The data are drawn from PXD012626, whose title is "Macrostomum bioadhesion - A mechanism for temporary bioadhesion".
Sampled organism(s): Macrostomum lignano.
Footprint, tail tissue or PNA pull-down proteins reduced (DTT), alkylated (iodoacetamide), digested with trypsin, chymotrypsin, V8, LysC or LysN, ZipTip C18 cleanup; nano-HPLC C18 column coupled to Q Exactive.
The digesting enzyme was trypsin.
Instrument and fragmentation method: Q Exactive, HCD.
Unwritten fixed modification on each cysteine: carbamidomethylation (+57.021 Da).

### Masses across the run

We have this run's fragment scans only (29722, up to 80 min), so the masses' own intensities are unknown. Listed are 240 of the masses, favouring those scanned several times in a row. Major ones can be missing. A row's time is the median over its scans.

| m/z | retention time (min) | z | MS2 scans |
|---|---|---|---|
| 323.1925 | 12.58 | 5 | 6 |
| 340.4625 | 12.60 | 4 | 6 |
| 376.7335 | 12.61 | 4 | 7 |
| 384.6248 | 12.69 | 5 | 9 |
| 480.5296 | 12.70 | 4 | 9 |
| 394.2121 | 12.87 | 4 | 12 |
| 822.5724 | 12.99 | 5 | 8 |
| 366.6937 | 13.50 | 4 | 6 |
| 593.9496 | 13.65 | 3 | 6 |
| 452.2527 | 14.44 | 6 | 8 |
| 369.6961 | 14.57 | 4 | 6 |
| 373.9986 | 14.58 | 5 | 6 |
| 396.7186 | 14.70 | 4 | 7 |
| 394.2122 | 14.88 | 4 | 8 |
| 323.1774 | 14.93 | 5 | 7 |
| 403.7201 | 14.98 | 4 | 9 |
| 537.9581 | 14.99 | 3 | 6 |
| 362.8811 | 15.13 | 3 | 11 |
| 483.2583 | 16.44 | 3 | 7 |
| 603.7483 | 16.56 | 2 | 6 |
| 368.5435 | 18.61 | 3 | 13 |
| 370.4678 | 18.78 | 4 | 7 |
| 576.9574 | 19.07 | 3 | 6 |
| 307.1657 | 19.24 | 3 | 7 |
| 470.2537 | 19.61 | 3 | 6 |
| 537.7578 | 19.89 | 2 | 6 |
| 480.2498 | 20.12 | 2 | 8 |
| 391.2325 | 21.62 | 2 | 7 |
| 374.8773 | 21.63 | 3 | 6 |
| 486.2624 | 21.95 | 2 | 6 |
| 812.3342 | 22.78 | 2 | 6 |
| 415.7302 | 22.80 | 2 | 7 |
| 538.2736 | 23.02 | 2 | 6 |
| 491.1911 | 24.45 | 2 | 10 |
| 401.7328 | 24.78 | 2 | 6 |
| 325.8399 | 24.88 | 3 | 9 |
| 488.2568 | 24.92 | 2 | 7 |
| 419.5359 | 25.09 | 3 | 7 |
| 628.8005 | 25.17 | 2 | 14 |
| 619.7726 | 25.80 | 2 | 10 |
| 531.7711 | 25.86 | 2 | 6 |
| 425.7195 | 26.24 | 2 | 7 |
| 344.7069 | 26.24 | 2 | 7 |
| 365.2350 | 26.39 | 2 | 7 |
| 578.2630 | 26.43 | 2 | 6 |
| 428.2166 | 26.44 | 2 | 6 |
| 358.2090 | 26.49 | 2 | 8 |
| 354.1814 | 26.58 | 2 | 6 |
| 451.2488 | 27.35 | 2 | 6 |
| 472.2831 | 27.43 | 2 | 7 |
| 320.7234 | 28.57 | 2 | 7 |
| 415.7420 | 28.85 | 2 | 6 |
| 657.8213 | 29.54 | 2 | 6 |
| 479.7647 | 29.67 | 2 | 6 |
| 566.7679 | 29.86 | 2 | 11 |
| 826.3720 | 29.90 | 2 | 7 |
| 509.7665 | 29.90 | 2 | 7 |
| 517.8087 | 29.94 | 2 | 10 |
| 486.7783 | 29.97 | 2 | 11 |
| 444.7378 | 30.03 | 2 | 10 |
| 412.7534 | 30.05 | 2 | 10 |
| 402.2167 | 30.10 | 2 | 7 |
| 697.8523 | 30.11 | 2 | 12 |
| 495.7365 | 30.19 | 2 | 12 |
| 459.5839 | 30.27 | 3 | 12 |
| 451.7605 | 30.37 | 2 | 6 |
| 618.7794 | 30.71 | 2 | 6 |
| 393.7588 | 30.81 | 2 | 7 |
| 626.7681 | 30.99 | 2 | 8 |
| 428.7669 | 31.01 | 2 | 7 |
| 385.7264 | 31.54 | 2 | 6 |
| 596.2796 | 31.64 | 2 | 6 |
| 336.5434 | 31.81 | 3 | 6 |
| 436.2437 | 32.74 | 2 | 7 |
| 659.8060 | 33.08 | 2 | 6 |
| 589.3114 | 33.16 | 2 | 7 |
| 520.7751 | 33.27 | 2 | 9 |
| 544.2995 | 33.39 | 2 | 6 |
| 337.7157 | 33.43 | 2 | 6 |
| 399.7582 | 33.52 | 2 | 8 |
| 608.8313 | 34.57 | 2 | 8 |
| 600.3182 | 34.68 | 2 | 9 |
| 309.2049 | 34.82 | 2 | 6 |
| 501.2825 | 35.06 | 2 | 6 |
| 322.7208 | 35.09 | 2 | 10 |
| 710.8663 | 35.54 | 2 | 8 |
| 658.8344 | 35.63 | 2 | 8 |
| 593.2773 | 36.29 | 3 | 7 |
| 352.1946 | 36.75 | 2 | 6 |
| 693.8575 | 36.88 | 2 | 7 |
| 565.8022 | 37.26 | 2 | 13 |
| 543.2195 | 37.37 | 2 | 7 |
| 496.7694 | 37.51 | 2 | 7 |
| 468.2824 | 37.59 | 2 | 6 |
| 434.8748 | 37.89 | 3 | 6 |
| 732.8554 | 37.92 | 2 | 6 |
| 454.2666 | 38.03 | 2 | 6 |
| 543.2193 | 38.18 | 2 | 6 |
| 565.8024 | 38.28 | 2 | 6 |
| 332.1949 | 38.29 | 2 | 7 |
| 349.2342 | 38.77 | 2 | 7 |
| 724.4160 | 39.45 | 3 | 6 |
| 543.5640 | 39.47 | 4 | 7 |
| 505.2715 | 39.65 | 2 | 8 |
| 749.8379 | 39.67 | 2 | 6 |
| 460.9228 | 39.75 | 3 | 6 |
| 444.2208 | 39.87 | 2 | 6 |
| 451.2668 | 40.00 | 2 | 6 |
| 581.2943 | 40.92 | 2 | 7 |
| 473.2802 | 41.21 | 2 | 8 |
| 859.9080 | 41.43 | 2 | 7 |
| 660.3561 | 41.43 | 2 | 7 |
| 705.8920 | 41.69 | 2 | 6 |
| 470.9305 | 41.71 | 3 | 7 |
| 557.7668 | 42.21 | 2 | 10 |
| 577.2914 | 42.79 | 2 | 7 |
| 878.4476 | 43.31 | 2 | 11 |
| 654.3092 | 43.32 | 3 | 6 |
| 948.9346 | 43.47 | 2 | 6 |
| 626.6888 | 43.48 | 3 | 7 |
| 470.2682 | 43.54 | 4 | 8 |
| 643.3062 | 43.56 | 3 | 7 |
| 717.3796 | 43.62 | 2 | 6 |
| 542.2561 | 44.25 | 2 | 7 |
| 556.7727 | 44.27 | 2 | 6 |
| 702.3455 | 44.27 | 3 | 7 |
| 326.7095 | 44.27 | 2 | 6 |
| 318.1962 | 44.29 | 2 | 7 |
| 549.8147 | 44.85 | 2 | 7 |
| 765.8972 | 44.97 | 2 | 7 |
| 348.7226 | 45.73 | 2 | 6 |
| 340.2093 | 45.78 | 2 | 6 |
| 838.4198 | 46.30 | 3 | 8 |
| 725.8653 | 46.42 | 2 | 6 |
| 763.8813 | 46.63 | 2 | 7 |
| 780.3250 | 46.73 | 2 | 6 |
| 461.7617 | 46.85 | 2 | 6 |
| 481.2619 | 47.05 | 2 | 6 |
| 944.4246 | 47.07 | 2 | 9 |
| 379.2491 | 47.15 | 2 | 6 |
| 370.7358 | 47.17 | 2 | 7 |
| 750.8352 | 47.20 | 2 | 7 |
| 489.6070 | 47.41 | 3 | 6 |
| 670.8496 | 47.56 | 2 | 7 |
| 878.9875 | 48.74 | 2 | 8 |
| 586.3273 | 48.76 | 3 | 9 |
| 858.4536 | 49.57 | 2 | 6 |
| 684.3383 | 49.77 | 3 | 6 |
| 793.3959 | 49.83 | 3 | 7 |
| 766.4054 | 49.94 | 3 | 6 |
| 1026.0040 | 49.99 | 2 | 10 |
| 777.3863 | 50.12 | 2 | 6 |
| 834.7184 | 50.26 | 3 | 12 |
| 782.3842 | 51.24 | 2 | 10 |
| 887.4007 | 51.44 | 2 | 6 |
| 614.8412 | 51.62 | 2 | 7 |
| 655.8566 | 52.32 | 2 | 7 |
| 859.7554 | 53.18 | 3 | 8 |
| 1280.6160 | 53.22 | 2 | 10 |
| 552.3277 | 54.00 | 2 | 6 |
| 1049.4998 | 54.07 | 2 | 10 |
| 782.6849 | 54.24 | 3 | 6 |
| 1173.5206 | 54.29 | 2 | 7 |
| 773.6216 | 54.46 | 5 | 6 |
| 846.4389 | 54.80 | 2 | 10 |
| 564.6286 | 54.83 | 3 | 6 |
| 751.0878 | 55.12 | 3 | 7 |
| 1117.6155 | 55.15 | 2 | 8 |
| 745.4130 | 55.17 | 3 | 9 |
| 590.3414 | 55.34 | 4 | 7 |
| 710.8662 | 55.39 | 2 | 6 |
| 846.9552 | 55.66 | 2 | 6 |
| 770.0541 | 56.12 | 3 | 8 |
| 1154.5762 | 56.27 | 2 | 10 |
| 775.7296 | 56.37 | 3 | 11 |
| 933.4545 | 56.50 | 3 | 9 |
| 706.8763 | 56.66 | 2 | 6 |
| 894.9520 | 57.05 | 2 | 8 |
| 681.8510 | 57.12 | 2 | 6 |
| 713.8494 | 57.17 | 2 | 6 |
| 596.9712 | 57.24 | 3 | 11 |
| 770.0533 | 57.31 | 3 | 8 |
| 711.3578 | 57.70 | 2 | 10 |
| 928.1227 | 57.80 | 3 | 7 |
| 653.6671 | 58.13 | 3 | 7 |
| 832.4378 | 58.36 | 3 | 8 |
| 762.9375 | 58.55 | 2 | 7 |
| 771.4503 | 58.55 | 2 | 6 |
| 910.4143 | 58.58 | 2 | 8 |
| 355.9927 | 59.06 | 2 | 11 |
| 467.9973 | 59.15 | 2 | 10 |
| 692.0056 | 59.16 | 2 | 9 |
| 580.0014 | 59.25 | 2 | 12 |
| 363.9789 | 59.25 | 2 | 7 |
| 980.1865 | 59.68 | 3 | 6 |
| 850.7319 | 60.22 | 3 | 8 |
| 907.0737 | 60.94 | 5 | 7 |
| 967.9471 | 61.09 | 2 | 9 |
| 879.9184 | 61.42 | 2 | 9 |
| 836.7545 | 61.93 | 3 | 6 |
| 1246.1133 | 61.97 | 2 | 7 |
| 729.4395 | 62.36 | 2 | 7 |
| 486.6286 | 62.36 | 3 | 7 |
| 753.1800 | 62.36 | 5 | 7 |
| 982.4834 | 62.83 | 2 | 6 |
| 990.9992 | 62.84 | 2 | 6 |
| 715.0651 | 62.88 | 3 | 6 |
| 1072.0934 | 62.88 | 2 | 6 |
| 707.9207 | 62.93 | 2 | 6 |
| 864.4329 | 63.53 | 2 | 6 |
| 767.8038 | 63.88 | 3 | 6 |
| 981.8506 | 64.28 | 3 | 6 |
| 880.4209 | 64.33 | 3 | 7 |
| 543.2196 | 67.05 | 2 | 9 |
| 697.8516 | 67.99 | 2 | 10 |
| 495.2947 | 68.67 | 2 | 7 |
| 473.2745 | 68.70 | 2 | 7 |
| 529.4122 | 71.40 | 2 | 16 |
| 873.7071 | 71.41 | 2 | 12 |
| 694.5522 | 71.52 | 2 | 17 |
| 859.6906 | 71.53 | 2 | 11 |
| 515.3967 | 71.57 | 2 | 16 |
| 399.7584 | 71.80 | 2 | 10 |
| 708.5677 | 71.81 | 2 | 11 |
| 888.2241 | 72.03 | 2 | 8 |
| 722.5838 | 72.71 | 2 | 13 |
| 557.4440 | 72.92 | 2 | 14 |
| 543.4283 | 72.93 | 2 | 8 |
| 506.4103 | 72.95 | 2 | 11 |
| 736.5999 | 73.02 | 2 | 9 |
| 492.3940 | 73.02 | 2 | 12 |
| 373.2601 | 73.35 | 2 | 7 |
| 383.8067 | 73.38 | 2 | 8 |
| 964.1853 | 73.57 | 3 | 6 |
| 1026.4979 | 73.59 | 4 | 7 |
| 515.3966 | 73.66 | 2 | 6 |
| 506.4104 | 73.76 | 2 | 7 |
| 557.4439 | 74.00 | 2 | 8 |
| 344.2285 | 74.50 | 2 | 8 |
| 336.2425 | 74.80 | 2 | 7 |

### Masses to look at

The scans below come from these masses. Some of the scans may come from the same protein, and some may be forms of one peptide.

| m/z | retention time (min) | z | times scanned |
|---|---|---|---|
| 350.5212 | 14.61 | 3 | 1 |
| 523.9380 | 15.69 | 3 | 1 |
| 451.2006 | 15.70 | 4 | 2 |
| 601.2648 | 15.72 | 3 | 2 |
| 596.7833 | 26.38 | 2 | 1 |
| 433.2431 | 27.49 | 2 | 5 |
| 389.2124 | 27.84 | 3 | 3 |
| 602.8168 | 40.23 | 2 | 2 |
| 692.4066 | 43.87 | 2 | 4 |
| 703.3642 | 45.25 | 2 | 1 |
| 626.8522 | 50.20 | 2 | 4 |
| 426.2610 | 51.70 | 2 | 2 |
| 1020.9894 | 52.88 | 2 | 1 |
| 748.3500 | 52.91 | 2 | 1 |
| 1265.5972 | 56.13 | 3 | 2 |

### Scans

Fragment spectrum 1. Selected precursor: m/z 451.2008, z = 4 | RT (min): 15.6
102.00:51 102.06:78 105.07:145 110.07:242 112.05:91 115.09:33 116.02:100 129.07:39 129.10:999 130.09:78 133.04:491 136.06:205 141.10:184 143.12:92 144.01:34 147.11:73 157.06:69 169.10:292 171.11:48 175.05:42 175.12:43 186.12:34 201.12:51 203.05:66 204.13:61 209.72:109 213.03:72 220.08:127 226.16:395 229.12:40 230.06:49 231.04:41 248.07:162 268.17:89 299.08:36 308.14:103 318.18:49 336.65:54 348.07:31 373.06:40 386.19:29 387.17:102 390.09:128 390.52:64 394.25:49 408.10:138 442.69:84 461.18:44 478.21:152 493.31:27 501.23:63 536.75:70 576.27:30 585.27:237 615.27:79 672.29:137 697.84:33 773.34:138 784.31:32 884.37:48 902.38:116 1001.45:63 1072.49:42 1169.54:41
Putative IDs:
- CSCPKPAVETGHCNGK - firm
From: VWFA domain-containing protein (BOX15_Mlig011403g2, A0A267FF17)
Marked peaks:
* 147.11 = y1
* 204.13 = y2
* 318.18 = y3
* 478.21 = y4
* 615.27 = y5
* 308.14 = y5(2+)
* 672.29 = y6
* 336.65 = y6(2+)
* 773.34 = y7
* 387.17 = y7(2+)
* 902.38 = y8
* 1001.45 = y9
* 501.23 = y9(2+)
* 1072.49 = y10
* 536.75 = y10(2+)
* 1169.54 = y11
* 585.27 = y11(2+)
* 390.52 = y11(3+)
* 697.84 = y13(2+)
* 248.07 = b2
* 408.10 = b3
* 129.10 = y1-18
* 130.09 = y1-17
* 186.12 = y2-18
* 461.18 = y4-17
* 884.37 = y8-18
* 442.69 = y8-18(2+)
* 576.27 = y11-18(2+)
* 230.06 = b2-18
* 390.09 = b3-18
* 784.31 = b7-17
* 133.04 = a1
* 220.08 = a2
* 141.10 = int. PA-28
* 143.12 = int. AV-28
* 169.10 = int. PA
* 171.11 = int. AV
* 201.12 = int. VE-28
* 226.16 = int. PK
* 229.12 = int. VE
* 268.17 = int. PAV
* 386.19 = int. CPK
* 394.25 = int. PKPA
* 493.31 = int. PKPAV
* 102.06 = imm(E)
* 110.07 = imm(H)

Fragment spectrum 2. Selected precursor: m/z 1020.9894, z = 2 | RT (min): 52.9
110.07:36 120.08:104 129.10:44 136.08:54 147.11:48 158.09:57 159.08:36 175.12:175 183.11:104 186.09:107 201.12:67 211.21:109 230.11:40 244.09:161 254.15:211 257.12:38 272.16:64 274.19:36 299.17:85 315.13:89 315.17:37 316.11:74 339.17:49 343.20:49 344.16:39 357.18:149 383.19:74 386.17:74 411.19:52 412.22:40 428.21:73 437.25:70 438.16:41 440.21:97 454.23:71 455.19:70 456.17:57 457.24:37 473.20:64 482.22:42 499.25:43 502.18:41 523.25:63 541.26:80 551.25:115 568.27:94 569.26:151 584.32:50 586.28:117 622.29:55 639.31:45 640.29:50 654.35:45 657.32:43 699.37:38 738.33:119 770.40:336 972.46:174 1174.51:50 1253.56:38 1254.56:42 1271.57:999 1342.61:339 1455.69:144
Putative IDs:
- LSAANELAPSDSDWFYVR - firm
From: Small ribosomal subunit protein eS19 (A0A1I8H6S6)
Marked peaks:
* 175.12 = y1
* 274.19 = y2
* 437.25 = y3
* 584.32 = y4
* 972.46 = y7
* 1174.51 = y9
* 1342.61 = y11
* 1455.69 = y12
* 201.12 = b2
* 272.16 = b3
* 343.20 = b4
* 457.24 = b5
* 586.28 = b6
* 699.37 = b7
* 770.40 = b8
* 1271.57 = b13
* 158.09 = y1-17
* 183.11 = b2-18
* 254.15 = b3-18
* 440.21 = b5-17
* 568.27 = b6-18
* 569.26 = b6-17
* 1253.56 = b13-18
* 1254.56 = b13-17
* 159.08 = int. SA
* 186.09 = int. AN
* 230.11 = int. SAA
* 244.09 = int. NE
* 257.12 = int. AAN
* 315.13 = int. ANE
* 339.17 = int. NEL-18
* 344.16 = int. SAAN
* 357.18 = int. NEL
* 386.17 = int. AANE
* 428.21 = int. ANEL
* 502.18 = int. PSDSD
* 120.08 = imm(F)
* 136.08 = imm(Y)

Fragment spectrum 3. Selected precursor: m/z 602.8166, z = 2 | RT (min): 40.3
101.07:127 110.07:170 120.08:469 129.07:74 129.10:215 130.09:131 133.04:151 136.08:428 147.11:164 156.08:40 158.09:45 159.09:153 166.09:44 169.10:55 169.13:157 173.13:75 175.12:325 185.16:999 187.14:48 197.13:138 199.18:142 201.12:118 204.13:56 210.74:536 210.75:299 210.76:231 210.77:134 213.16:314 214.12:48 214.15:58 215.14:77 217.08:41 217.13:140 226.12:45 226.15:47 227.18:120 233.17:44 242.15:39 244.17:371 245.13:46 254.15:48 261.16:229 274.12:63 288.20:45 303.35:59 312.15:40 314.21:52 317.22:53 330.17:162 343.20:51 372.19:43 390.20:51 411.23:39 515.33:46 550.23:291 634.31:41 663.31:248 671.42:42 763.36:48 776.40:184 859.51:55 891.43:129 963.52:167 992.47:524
Putative IDs:
- VITDILCEGGK - firm
From: VWFA domain-containing protein (BOX15_Mlig011403g2, A0A267FF17)
Marked peaks:
* 147.11 = y1
* 204.13 = y2
* 261.16 = y3
* 390.20 = y4
* 550.23 = y5
* 663.31 = y6
* 776.40 = y7
* 891.43 = y8
* 992.47 = y9
* 213.16 = b2
* 314.21 = b3
* 129.10 = y1-18
* 130.09 = y1-17
* 372.19 = y4-18
* 411.23 = b4-18
* 185.16 = a2
* 312.15 = int. ITD-18
* 330.17 = int. ITD
* 133.04 = imm(C(cam))

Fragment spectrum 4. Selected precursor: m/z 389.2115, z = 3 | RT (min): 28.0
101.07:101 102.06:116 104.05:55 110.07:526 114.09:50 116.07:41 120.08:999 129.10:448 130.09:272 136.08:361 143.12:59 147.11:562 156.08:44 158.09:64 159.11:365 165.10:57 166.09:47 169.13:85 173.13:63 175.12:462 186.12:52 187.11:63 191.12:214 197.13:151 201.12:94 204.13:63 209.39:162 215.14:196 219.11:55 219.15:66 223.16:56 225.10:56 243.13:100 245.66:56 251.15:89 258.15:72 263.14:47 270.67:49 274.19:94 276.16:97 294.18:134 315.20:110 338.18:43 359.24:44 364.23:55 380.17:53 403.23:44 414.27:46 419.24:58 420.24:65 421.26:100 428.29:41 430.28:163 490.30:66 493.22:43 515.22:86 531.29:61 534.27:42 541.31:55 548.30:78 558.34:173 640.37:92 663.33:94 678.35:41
Putative IDs: no reliable match

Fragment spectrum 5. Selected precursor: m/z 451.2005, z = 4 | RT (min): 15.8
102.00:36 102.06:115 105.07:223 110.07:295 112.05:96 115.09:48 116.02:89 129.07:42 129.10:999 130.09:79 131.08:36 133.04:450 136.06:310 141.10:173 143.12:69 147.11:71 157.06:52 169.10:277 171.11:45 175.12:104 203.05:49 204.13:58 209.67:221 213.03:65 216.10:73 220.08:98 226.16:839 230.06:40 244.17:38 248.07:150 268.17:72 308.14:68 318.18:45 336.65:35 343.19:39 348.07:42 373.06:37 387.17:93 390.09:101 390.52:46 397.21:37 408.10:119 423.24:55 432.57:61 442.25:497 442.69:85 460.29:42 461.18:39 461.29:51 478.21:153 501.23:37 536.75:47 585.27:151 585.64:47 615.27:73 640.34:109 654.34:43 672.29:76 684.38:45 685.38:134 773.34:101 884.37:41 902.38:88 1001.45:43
Same precursor as scan 1 and at about the same time. The peaks in common include that scan's y7, y7(2+), y8, y9, y9(2+), y10(2+), y11(2+) and y11(3+).
Putative IDs:
- CSCPKPAVETGHCNGK - firm
From: VWFA domain-containing protein (BOX15_Mlig011403g2, A0A267FF17)
Marked peaks:
* 147.11 = y1
* 204.13 = y2
* 318.18 = y3
* 478.21 = y4
* 615.27 = y5
* 308.14 = y5(2+)
* 672.29 = y6
* 336.65 = y6(2+)
* 773.34 = y7
* 387.17 = y7(2+)
* 902.38 = y8
* 1001.45 = y9
* 501.23 = y9(2+)
* 536.75 = y10(2+)
* 585.27 = y11(2+)
* 390.52 = y11(3+)
* 248.07 = b2
* 408.10 = b3
* 129.10 = y1-18
* 130.09 = y1-17
* 461.18 = y4-17
* 884.37 = y8-18
* 442.69 = y8-18(2+)
* 230.06 = b2-18
* 390.09 = b3-18
* 133.04 = a1
* 220.08 = a2
* 268.17 = int. PAV
* 397.21 = int. PAVE
* 102.06 = imm(E)
* 110.07 = imm(H)

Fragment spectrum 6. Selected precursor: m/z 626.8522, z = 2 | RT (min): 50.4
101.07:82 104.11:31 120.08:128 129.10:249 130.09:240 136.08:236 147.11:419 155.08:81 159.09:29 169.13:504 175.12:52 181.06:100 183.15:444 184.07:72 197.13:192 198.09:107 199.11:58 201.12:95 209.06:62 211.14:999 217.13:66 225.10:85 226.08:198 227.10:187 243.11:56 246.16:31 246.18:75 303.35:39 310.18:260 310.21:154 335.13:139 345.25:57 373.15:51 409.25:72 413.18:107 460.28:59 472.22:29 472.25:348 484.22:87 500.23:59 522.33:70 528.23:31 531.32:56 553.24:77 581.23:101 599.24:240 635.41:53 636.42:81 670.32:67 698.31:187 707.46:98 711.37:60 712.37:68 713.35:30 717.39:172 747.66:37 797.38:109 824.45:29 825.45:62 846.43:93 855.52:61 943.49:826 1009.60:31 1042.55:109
Putative IDs:
- LPVPEWADVVK - firm
From: Small ribosomal subunit protein eS19 (A0A1I8H6S6)
Marked peaks:
* 147.11 = y1
* 246.18 = y2
* 345.25 = y3
* 460.28 = y4
* 531.32 = y5
* 717.39 = y6
* 846.43 = y7
* 943.49 = y8
* 472.25 = y8(2+)
* 1042.55 = y9
* 211.14 = b2
* 310.21 = b3
* 129.10 = y1-18
* 130.09 = y1-17
* 183.15 = a2
* 169.13 = int. PV-28
* 197.13 = int. PV
* 199.11 = int. PE-28
* 227.10 = int. PE
* 373.15 = int. WAD
* 413.18 = int. PEW
* 472.22 = int. WADV
* 484.22 = int. PEWA
* 599.24 = int. PEWAD
* 698.31 = int. PEWADV
* 159.09 = imm(W)

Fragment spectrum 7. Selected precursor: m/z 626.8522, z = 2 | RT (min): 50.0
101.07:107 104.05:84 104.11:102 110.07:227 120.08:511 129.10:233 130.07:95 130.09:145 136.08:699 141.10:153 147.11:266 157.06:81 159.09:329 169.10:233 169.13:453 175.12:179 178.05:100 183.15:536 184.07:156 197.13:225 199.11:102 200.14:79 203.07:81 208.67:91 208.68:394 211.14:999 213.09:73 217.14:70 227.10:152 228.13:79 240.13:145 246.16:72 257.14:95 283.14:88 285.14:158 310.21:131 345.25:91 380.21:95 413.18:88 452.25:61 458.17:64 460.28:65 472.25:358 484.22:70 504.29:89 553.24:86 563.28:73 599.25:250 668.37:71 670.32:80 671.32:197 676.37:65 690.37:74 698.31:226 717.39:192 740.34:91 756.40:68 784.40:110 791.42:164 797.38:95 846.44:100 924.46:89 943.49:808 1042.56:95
The same precursor as scan 6 and at about the same time. Recurring here: that scan's y1, y3, y4, y6, y7, y8, y8(2+) and y9.
Putative IDs:
- LPVPEWADVVK - firm
From: Small ribosomal subunit protein eS19 (A0A1I8H6S6)
Marked peaks:
* 147.11 = y1
* 345.25 = y3
* 460.28 = y4
* 717.39 = y6
* 846.44 = y7
* 943.49 = y8
* 472.25 = y8(2+)
* 1042.56 = y9
* 211.14 = b2
* 310.21 = b3
* 129.10 = y1-18
* 130.09 = y1-17
* 183.15 = a2
* 413.18 = int. PEW
* 484.22 = int. PEWA
* 599.25 = int. PEWAD
* 698.31 = int. PEWADV
* 159.09 = imm(W)
Looks chimeric with: HFLSEGLPAALCQSFAK/3 at m/z 625.99, with b2 285.14, y4 452.25, b6 671.32, y6 740.34, b7 784.40, y8 924.46

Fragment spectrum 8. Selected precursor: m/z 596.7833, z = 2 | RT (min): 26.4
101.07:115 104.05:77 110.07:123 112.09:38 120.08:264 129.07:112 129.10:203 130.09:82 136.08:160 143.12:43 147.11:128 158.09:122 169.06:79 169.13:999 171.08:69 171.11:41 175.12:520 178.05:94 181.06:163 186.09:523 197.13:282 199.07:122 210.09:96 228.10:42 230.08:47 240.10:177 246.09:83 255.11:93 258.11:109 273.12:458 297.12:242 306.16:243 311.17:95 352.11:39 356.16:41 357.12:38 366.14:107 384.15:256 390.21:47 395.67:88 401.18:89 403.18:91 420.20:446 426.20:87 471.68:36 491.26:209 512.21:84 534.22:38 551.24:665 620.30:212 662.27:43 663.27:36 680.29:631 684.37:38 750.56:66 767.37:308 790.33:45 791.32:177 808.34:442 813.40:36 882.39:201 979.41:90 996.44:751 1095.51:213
Putative IDs: unidentified

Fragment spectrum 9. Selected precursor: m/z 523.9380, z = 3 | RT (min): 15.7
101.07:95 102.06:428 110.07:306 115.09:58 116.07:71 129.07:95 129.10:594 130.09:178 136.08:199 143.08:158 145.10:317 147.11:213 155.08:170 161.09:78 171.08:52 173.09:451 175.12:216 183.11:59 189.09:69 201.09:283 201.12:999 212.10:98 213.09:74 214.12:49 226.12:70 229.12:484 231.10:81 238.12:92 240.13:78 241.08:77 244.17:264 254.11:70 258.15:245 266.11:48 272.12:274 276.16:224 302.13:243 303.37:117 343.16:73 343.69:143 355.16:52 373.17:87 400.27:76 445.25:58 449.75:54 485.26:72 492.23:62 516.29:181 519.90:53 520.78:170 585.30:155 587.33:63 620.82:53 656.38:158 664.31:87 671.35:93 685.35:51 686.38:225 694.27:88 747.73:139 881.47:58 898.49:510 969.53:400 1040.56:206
Putative IDs:
- VETAEAAGGQQQRPK - firm
From: Wiskott-Aldrich syndrome protein family member (BOX15_Mlig013125g1, A0A267F425)
Marked peaks:
* 147.11 = y1
* 244.17 = y2
* 400.27 = y3
* 656.38 = y5
* 898.49 = y8
* 449.75 = y8(2+)
* 969.53 = y9
* 485.26 = y9(2+)
* 1040.56 = y10
* 520.78 = y10(2+)
* 585.30 = y11(2+)
* 620.82 = y12(2+)
* 671.35 = y13(2+)
* 229.12 = b2
* 129.10 = y1-18
* 130.09 = y1-17
* 201.12 = a2
* 254.11 = int. AEA-18
* 272.12 = int. AEA
* 302.13 = int. ETA
* 343.16 = int. AEAA
* 373.17 = int. TAEA
* 101.07 = imm(Q)
* 102.06 = imm(E)

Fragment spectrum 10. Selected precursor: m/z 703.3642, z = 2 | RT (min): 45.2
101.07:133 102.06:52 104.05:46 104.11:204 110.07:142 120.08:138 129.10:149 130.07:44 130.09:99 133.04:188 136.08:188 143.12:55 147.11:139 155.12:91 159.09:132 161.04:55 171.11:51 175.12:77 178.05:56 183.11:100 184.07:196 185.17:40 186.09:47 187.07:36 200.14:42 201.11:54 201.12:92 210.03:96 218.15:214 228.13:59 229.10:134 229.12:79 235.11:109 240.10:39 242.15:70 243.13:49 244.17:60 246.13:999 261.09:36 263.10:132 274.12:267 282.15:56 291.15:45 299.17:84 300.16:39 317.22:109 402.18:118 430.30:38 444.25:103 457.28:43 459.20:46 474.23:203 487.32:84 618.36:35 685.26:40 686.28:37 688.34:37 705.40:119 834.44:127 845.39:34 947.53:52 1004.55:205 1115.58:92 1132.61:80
Putative IDs:
- CLQGLESMGLVAK - firm
From: Small ribosomal subunit protein eS19 (A0A1I8H6S6)
Marked peaks:
* 147.11 = y1
* 218.15 = y2
* 317.22 = y3
* 430.30 = y4
* 487.32 = y5
* 618.36 = y6
* 705.40 = y7
* 834.44 = y8
* 947.53 = y9
* 1004.55 = y10
* 1132.61 = y11
* 274.12 = b2
* 402.18 = b3
* 459.20 = b4
* 129.10 = y1-18
* 130.09 = y1-17
* 200.14 = y2-18
* 201.12 = y2-17
* 1115.58 = y11-17
* 133.04 = a1
* 246.13 = a2
* 143.12 = int. GL-28
* 171.11 = int. GL
* 186.09 = int. QG
* 242.15 = int. LQ
* 243.13 = int. LE
* 282.15 = int. GLE-18
* 299.17 = int. LQG
* 300.16 = int. GLE
* 101.07 = imm(Q)
* 102.06 = imm(E)
* 104.05 = imm(M)

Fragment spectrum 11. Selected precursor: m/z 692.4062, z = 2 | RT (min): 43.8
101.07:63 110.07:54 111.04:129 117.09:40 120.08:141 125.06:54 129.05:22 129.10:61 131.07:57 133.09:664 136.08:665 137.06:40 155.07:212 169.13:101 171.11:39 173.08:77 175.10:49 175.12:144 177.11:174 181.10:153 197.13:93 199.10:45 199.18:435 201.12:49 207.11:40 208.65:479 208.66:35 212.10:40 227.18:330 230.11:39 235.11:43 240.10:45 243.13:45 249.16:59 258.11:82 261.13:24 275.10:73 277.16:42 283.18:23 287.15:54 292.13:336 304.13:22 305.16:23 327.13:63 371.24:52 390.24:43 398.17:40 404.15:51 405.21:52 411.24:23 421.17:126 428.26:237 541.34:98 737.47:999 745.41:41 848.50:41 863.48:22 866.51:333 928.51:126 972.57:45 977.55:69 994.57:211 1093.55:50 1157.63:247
Putative IDs: unknown

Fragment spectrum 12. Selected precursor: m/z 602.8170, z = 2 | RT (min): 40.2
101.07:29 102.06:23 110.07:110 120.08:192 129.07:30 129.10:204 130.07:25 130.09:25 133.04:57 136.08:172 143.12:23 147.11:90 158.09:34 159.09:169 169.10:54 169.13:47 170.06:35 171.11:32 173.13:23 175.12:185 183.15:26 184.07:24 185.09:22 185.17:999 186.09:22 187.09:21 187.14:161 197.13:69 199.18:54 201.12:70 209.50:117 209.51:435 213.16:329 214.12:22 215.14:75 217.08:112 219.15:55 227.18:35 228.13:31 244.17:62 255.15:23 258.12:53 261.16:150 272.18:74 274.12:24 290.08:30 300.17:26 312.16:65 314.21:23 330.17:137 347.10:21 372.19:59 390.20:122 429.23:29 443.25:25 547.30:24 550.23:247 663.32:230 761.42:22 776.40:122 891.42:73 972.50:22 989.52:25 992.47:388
Same precursor as scan 3 and at about the same time. Recurring here: scan 3's y1, y3, y4, y5, y6, y7, y8 and y9.
Putative IDs:
- VITDILCEGGK - firm
From: VWFA domain-containing protein (BOX15_Mlig011403g2, A0A267FF17)
Marked peaks:
* 147.11 = y1
* 261.16 = y3
* 390.20 = y4
* 550.23 = y5
* 663.32 = y6
* 776.40 = y7
* 891.42 = y8
* 992.47 = y9
* 213.16 = b2
* 314.21 = b3
* 429.23 = b4
* 129.10 = y1-18
* 130.09 = y1-17
* 372.19 = y4-18
* 185.17 = a2
* 187.14 = int. IT-28
* 197.13 = int. IT-18
* 199.18 = int. IL-28
* 215.14 = int. IT
* 217.08 = int. TD
* 227.18 = int. IL
* 274.12 = int. LC
* 290.08 = int. CE
* 312.16 = int. ITD-18
* 330.17 = int. ITD
* 347.10 = int. CEG
* 443.25 = int. ITDI
* 102.06 = imm(E)
* 133.04 = imm(C(cam))

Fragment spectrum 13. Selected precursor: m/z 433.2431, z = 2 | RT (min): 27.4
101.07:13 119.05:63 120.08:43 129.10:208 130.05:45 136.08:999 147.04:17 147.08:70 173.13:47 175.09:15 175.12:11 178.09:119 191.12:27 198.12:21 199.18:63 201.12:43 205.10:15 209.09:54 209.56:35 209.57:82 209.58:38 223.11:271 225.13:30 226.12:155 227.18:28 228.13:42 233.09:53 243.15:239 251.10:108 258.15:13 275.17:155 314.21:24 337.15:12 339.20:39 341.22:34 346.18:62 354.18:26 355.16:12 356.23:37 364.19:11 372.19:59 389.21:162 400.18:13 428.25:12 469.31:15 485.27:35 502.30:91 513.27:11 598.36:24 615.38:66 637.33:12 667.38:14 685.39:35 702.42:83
Putative IDs:
- YSLVLDR - tentative
- YSLVIDR - tentative
Leucine and isoleucine cannot be told apart here.
From: Nuclear receptor domain-containing protein (A0A1I8JS59)
Marked peaks (first sequence):
* 175.12 = y1
* 502.30 = y4
* 615.38 = y5
* 702.42 = y6
* 251.10 = b2
* 364.19 = b3
* 485.27 = y4-17
* 598.36 = y5-17
* 685.39 = y6-17
* 233.09 = b2-18
* 346.18 = b3-18
* 223.11 = a2
* 173.13 = int. SL-28
* 201.12 = int. SL
* 136.08 = imm(Y)

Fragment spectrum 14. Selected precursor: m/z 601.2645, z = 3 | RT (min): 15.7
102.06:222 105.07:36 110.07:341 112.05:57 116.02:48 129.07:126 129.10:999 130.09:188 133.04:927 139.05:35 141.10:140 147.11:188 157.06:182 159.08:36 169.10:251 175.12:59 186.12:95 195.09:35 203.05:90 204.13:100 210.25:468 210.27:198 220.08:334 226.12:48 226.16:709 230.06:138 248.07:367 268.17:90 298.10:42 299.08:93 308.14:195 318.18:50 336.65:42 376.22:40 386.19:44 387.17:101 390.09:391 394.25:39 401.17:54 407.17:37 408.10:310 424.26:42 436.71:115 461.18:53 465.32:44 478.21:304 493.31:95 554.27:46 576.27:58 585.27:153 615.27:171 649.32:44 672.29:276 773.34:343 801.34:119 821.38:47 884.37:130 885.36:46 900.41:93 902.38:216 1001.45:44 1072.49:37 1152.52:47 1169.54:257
Same neutral mass as scan 5, in a different charge state and at about the same time. The peaks in common include scan 5's y5(2+), y6, y6(2+), y7, y7(2+), y8, y9 and y11(2+).
Putative IDs:
- CSCPKPAVETGHCNGK - firm
From: VWFA domain-containing protein (BOX15_Mlig011403g2, A0A267FF17)
Marked peaks:
* 147.11 = y1
* 204.13 = y2
* 318.18 = y3
* 478.21 = y4
* 615.27 = y5
* 308.14 = y5(2+)
* 672.29 = y6
* 336.65 = y6(2+)
* 773.34 = y7
* 387.17 = y7(2+)
* 902.38 = y8
* 1001.45 = y9
* 1072.49 = y10
* 1169.54 = y11
* 585.27 = y11(2+)
* 649.32 = y12(2+)
* 821.38 = y15(2+)
* 248.07 = b2
* 408.10 = b3
* 801.34 = b7
* 401.17 = b7(2+)
* 900.41 = b8
* 129.10 = y1-18
* 130.09 = y1-17
* 186.12 = y2-18
* 461.18 = y4-17
* 884.37 = y8-18
* 885.36 = y8-17
* 1152.52 = y11-17
* 576.27 = y11-18(2+)
* 230.06 = b2-18
* 390.09 = b3-18
* 133.04 = a1
* 220.08 = a2
* 141.10 = int. PA-28
* 159.08 = int. TG
* 169.10 = int. PA
* 195.09 = int. GH
* 226.16 = int. PK
* 268.17 = int. PAV
* 298.10 = int. HC
* 386.19 = int. CPK
* 394.25 = int. PKPA
* 493.31 = int. PKPAV
* 102.06 = imm(E)
* 110.07 = imm(H)

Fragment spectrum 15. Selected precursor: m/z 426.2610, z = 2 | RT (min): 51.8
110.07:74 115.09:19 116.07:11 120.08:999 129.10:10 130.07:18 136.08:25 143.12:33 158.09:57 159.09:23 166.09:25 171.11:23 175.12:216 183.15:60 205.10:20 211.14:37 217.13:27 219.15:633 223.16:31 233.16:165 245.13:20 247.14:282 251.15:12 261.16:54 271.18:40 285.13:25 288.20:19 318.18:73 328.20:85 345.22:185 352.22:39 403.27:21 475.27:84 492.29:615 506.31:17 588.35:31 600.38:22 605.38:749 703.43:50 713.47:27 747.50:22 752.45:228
Putative IDs:
- VFIFGLR - firm
From: VWFA domain-containing protein (BOX15_Mlig011403g2, A0A267FF17)
Marked peaks:
* 175.12 = y1
* 288.20 = y2
* 345.22 = y3
* 492.29 = y4
* 605.38 = y5
* 752.45 = y6
* 247.14 = b2
* 158.09 = y1-17
* 271.18 = y2-17
* 328.20 = y3-17
* 475.27 = y4-17
* 588.35 = y5-17
* 219.15 = a2
* 143.12 = int. GL-28
* 171.11 = int. GL
* 205.10 = int. FG
* 233.16 = int. FI-28
* 261.16 = int. FI
* 318.18 = int. IFG
* 120.08 = imm(F)

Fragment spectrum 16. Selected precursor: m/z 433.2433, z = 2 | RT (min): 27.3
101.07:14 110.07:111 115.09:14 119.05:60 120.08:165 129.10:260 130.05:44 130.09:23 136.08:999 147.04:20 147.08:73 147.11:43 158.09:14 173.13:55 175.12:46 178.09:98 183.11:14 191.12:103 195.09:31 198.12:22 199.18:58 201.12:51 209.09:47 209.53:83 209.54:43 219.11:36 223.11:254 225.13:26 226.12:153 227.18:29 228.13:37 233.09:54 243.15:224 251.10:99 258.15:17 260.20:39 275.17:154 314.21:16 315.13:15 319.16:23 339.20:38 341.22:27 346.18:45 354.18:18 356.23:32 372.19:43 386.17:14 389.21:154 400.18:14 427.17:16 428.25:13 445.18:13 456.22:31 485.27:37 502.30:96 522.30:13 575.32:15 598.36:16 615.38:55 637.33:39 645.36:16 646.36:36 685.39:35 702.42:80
Putative IDs:
- YSLVLDR - tentative
- YSLVIDR - tentative
Leucine and isoleucine cannot be told apart here.
From: Nuclear receptor domain-containing protein (A0A1I8JS59)
Marked peaks (first sequence):
* 175.12 = y1
* 502.30 = y4
* 615.38 = y5
* 702.42 = y6
* 251.10 = b2
* 158.09 = y1-17
* 485.27 = y4-17
* 598.36 = y5-17
* 685.39 = y6-17
* 233.09 = b2-18
* 346.18 = b3-18
* 223.11 = a2
* 173.13 = int. SL-28
* 183.11 = int. SL-18
* 201.12 = int. SL
* 136.08 = imm(Y)

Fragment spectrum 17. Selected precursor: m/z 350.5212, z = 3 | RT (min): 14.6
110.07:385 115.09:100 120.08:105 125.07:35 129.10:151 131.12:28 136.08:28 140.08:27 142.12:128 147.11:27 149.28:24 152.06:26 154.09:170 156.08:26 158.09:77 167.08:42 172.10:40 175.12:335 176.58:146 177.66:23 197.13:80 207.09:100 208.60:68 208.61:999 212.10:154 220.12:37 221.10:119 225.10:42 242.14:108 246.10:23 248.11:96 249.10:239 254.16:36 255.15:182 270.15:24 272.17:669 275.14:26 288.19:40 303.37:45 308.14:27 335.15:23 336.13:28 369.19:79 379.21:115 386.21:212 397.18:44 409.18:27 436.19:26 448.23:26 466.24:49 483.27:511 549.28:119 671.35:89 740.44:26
Putative IDs:
- LQHSTPNPR - firm
From: G_PROTEIN_RECEP_F1_2 domain-containing protein (A0A1I8FDC3)
Marked peaks:
* 175.12 = y1
* 272.17 = y2
* 386.21 = y3
* 483.27 = y4
* 242.14 = y4(2+)
* 671.35 = y6
* 379.21 = b3
* 466.24 = b4
* 158.09 = y1-17
* 254.16 = y2-18
* 255.15 = y2-17
* 369.19 = y3-17
* 448.23 = b4-18
* 549.28 = b5-18
* 275.14 = b5-18(2+)
* 207.09 = int. HS-18
* 212.10 = int. PN
* 225.10 = int. HS
* 110.07 = imm(H)

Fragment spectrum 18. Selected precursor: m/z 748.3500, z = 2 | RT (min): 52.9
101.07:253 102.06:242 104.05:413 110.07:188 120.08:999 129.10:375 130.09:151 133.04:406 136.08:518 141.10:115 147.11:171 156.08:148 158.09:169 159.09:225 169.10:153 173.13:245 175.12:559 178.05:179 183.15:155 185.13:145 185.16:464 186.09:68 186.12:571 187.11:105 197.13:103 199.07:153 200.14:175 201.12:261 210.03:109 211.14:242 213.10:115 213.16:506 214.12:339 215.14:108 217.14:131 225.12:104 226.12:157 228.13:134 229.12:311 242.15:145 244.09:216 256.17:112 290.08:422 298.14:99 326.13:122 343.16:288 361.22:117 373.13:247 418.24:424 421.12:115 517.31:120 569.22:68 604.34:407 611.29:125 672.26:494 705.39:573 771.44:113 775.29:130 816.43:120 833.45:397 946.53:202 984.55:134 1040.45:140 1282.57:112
Putative IDs:
- NVEINWEEMGFK - good
From: VWFA domain-containing protein (BOX15_Mlig011403g2, A0A267FF17)
Marked peaks:
* 147.11 = y1
* 611.29 = y5
* 1040.45 = y8
* 1282.57 = y10
* 214.12 = b2
* 343.16 = b3
* 129.10 = y1-18
* 130.09 = y1-17
* 326.13 = b3-17
* 186.12 = a2
* 102.06 = imm(E)
* 104.05 = imm(M)
* 120.08 = imm(F)
* 159.09 = imm(W)

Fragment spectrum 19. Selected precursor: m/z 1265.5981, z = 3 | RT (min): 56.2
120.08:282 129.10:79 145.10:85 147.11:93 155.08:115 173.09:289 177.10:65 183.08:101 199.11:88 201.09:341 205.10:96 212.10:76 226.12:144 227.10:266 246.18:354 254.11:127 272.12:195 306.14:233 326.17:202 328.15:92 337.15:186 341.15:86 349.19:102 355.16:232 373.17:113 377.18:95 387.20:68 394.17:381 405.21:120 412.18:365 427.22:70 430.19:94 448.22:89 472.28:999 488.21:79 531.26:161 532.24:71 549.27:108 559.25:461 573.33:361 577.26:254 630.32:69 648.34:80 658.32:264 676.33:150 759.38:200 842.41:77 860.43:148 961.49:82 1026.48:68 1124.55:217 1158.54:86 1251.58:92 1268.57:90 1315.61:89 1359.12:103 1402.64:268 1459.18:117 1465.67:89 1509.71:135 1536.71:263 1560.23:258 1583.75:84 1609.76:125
Putative IDs: no reliable match

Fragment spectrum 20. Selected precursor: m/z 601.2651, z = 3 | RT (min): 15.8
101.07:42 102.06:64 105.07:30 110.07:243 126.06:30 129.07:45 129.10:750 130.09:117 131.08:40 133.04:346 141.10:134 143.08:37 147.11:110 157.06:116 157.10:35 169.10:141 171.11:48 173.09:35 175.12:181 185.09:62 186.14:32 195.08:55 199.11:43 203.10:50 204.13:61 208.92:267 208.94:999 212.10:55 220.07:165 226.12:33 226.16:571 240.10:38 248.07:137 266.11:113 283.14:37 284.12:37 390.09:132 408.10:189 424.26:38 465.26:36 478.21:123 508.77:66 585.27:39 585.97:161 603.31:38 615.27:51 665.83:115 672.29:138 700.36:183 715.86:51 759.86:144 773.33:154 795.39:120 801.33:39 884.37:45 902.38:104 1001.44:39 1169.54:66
The same neutral mass as scan 5, at another charge and at about the same time. Shared peaks include scan 5's y2, y4, y5, y6, y7, y8, y9 and y11(2+).
Putative IDs:
- CSCPKPAVETGHCNGK - firm
From: VWFA domain-containing protein (BOX15_Mlig011403g2, A0A267FF17)
Marked peaks:
* 147.11 = y1
* 204.13 = y2
* 478.21 = y4
* 615.27 = y5
* 672.29 = y6
* 773.33 = y7
* 902.38 = y8
* 1001.44 = y9
* 1169.54 = y11
* 585.27 = y11(2+)
* 248.07 = b2
* 408.10 = b3
* 801.33 = b7
* 129.10 = y1-18
* 130.09 = y1-17
* 884.37 = y8-18
* 390.09 = b3-18
* 133.04 = a1
* 220.07 = a2
* 102.06 = imm(E)
* 110.07 = imm(H)

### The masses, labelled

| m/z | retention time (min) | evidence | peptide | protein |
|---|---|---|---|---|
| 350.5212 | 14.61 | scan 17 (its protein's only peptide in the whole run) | LQHSTPNPR | G_PROTEIN_RECEP_F1_2 domain-containing protein (A0A1I8FDC3) (rests on one peptide) |
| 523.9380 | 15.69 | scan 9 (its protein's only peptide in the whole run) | VETAEAAGGQQQRPK | Wiskott-Aldrich syndrome protein family member (A0A267F425) (rests on one peptide) |
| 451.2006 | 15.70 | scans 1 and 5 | CSCPKPAVETGHCNGK | VWFA domain-containing protein (A0A267FF17) |
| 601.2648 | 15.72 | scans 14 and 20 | CSCPKPAVETGHCNGK | VWFA domain-containing protein (A0A267FF17) |
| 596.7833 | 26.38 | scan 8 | unassigned | - |
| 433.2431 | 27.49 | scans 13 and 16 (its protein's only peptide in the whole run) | YSLVLDR (I or L uncertain) | Nuclear receptor domain-containing protein (A0A1I8JS59) (rests on one peptide) |
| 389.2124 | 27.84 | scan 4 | unassigned | - |
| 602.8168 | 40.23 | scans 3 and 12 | VITDILCEGGK | VWFA domain-containing protein (A0A267FF17) |
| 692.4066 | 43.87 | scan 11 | unassigned | - |
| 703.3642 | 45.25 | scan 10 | CLQGLESMGLVAK | Small ribosomal subunit protein eS19 (A0A1I8H6S6) |
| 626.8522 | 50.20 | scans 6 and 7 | LPVPEWADVVK | Small ribosomal subunit protein eS19 (A0A1I8H6S6) |
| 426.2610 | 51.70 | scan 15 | VFIFGLR | VWFA domain-containing protein (A0A267FF17) |
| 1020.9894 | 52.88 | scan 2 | LSAANELAPSDSDWFYVR | Small ribosomal subunit protein eS19 (A0A1I8H6S6) |
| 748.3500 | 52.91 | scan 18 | NVEINWEEMGFK | VWFA domain-containing protein (A0A267FF17) |
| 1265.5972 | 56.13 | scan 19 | unassigned | - |

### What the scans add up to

- Scans 1, 3, 5, 12, 14, 15, 18 and 20: 4 peptides of VWFA domain-containing protein (BOX15_Mlig011403g2, A0A267FF17). These scans cover residues 226-236, 694-700, 899-914 and 1164-1175 of its 1513 residues.
- Scans 2, 6, 7 and 10: 3 peptides of Small ribosomal subunit protein eS19 (A0A1I8H6S6). These scans cover residues 740-768 and 815-827 of its 857 residues.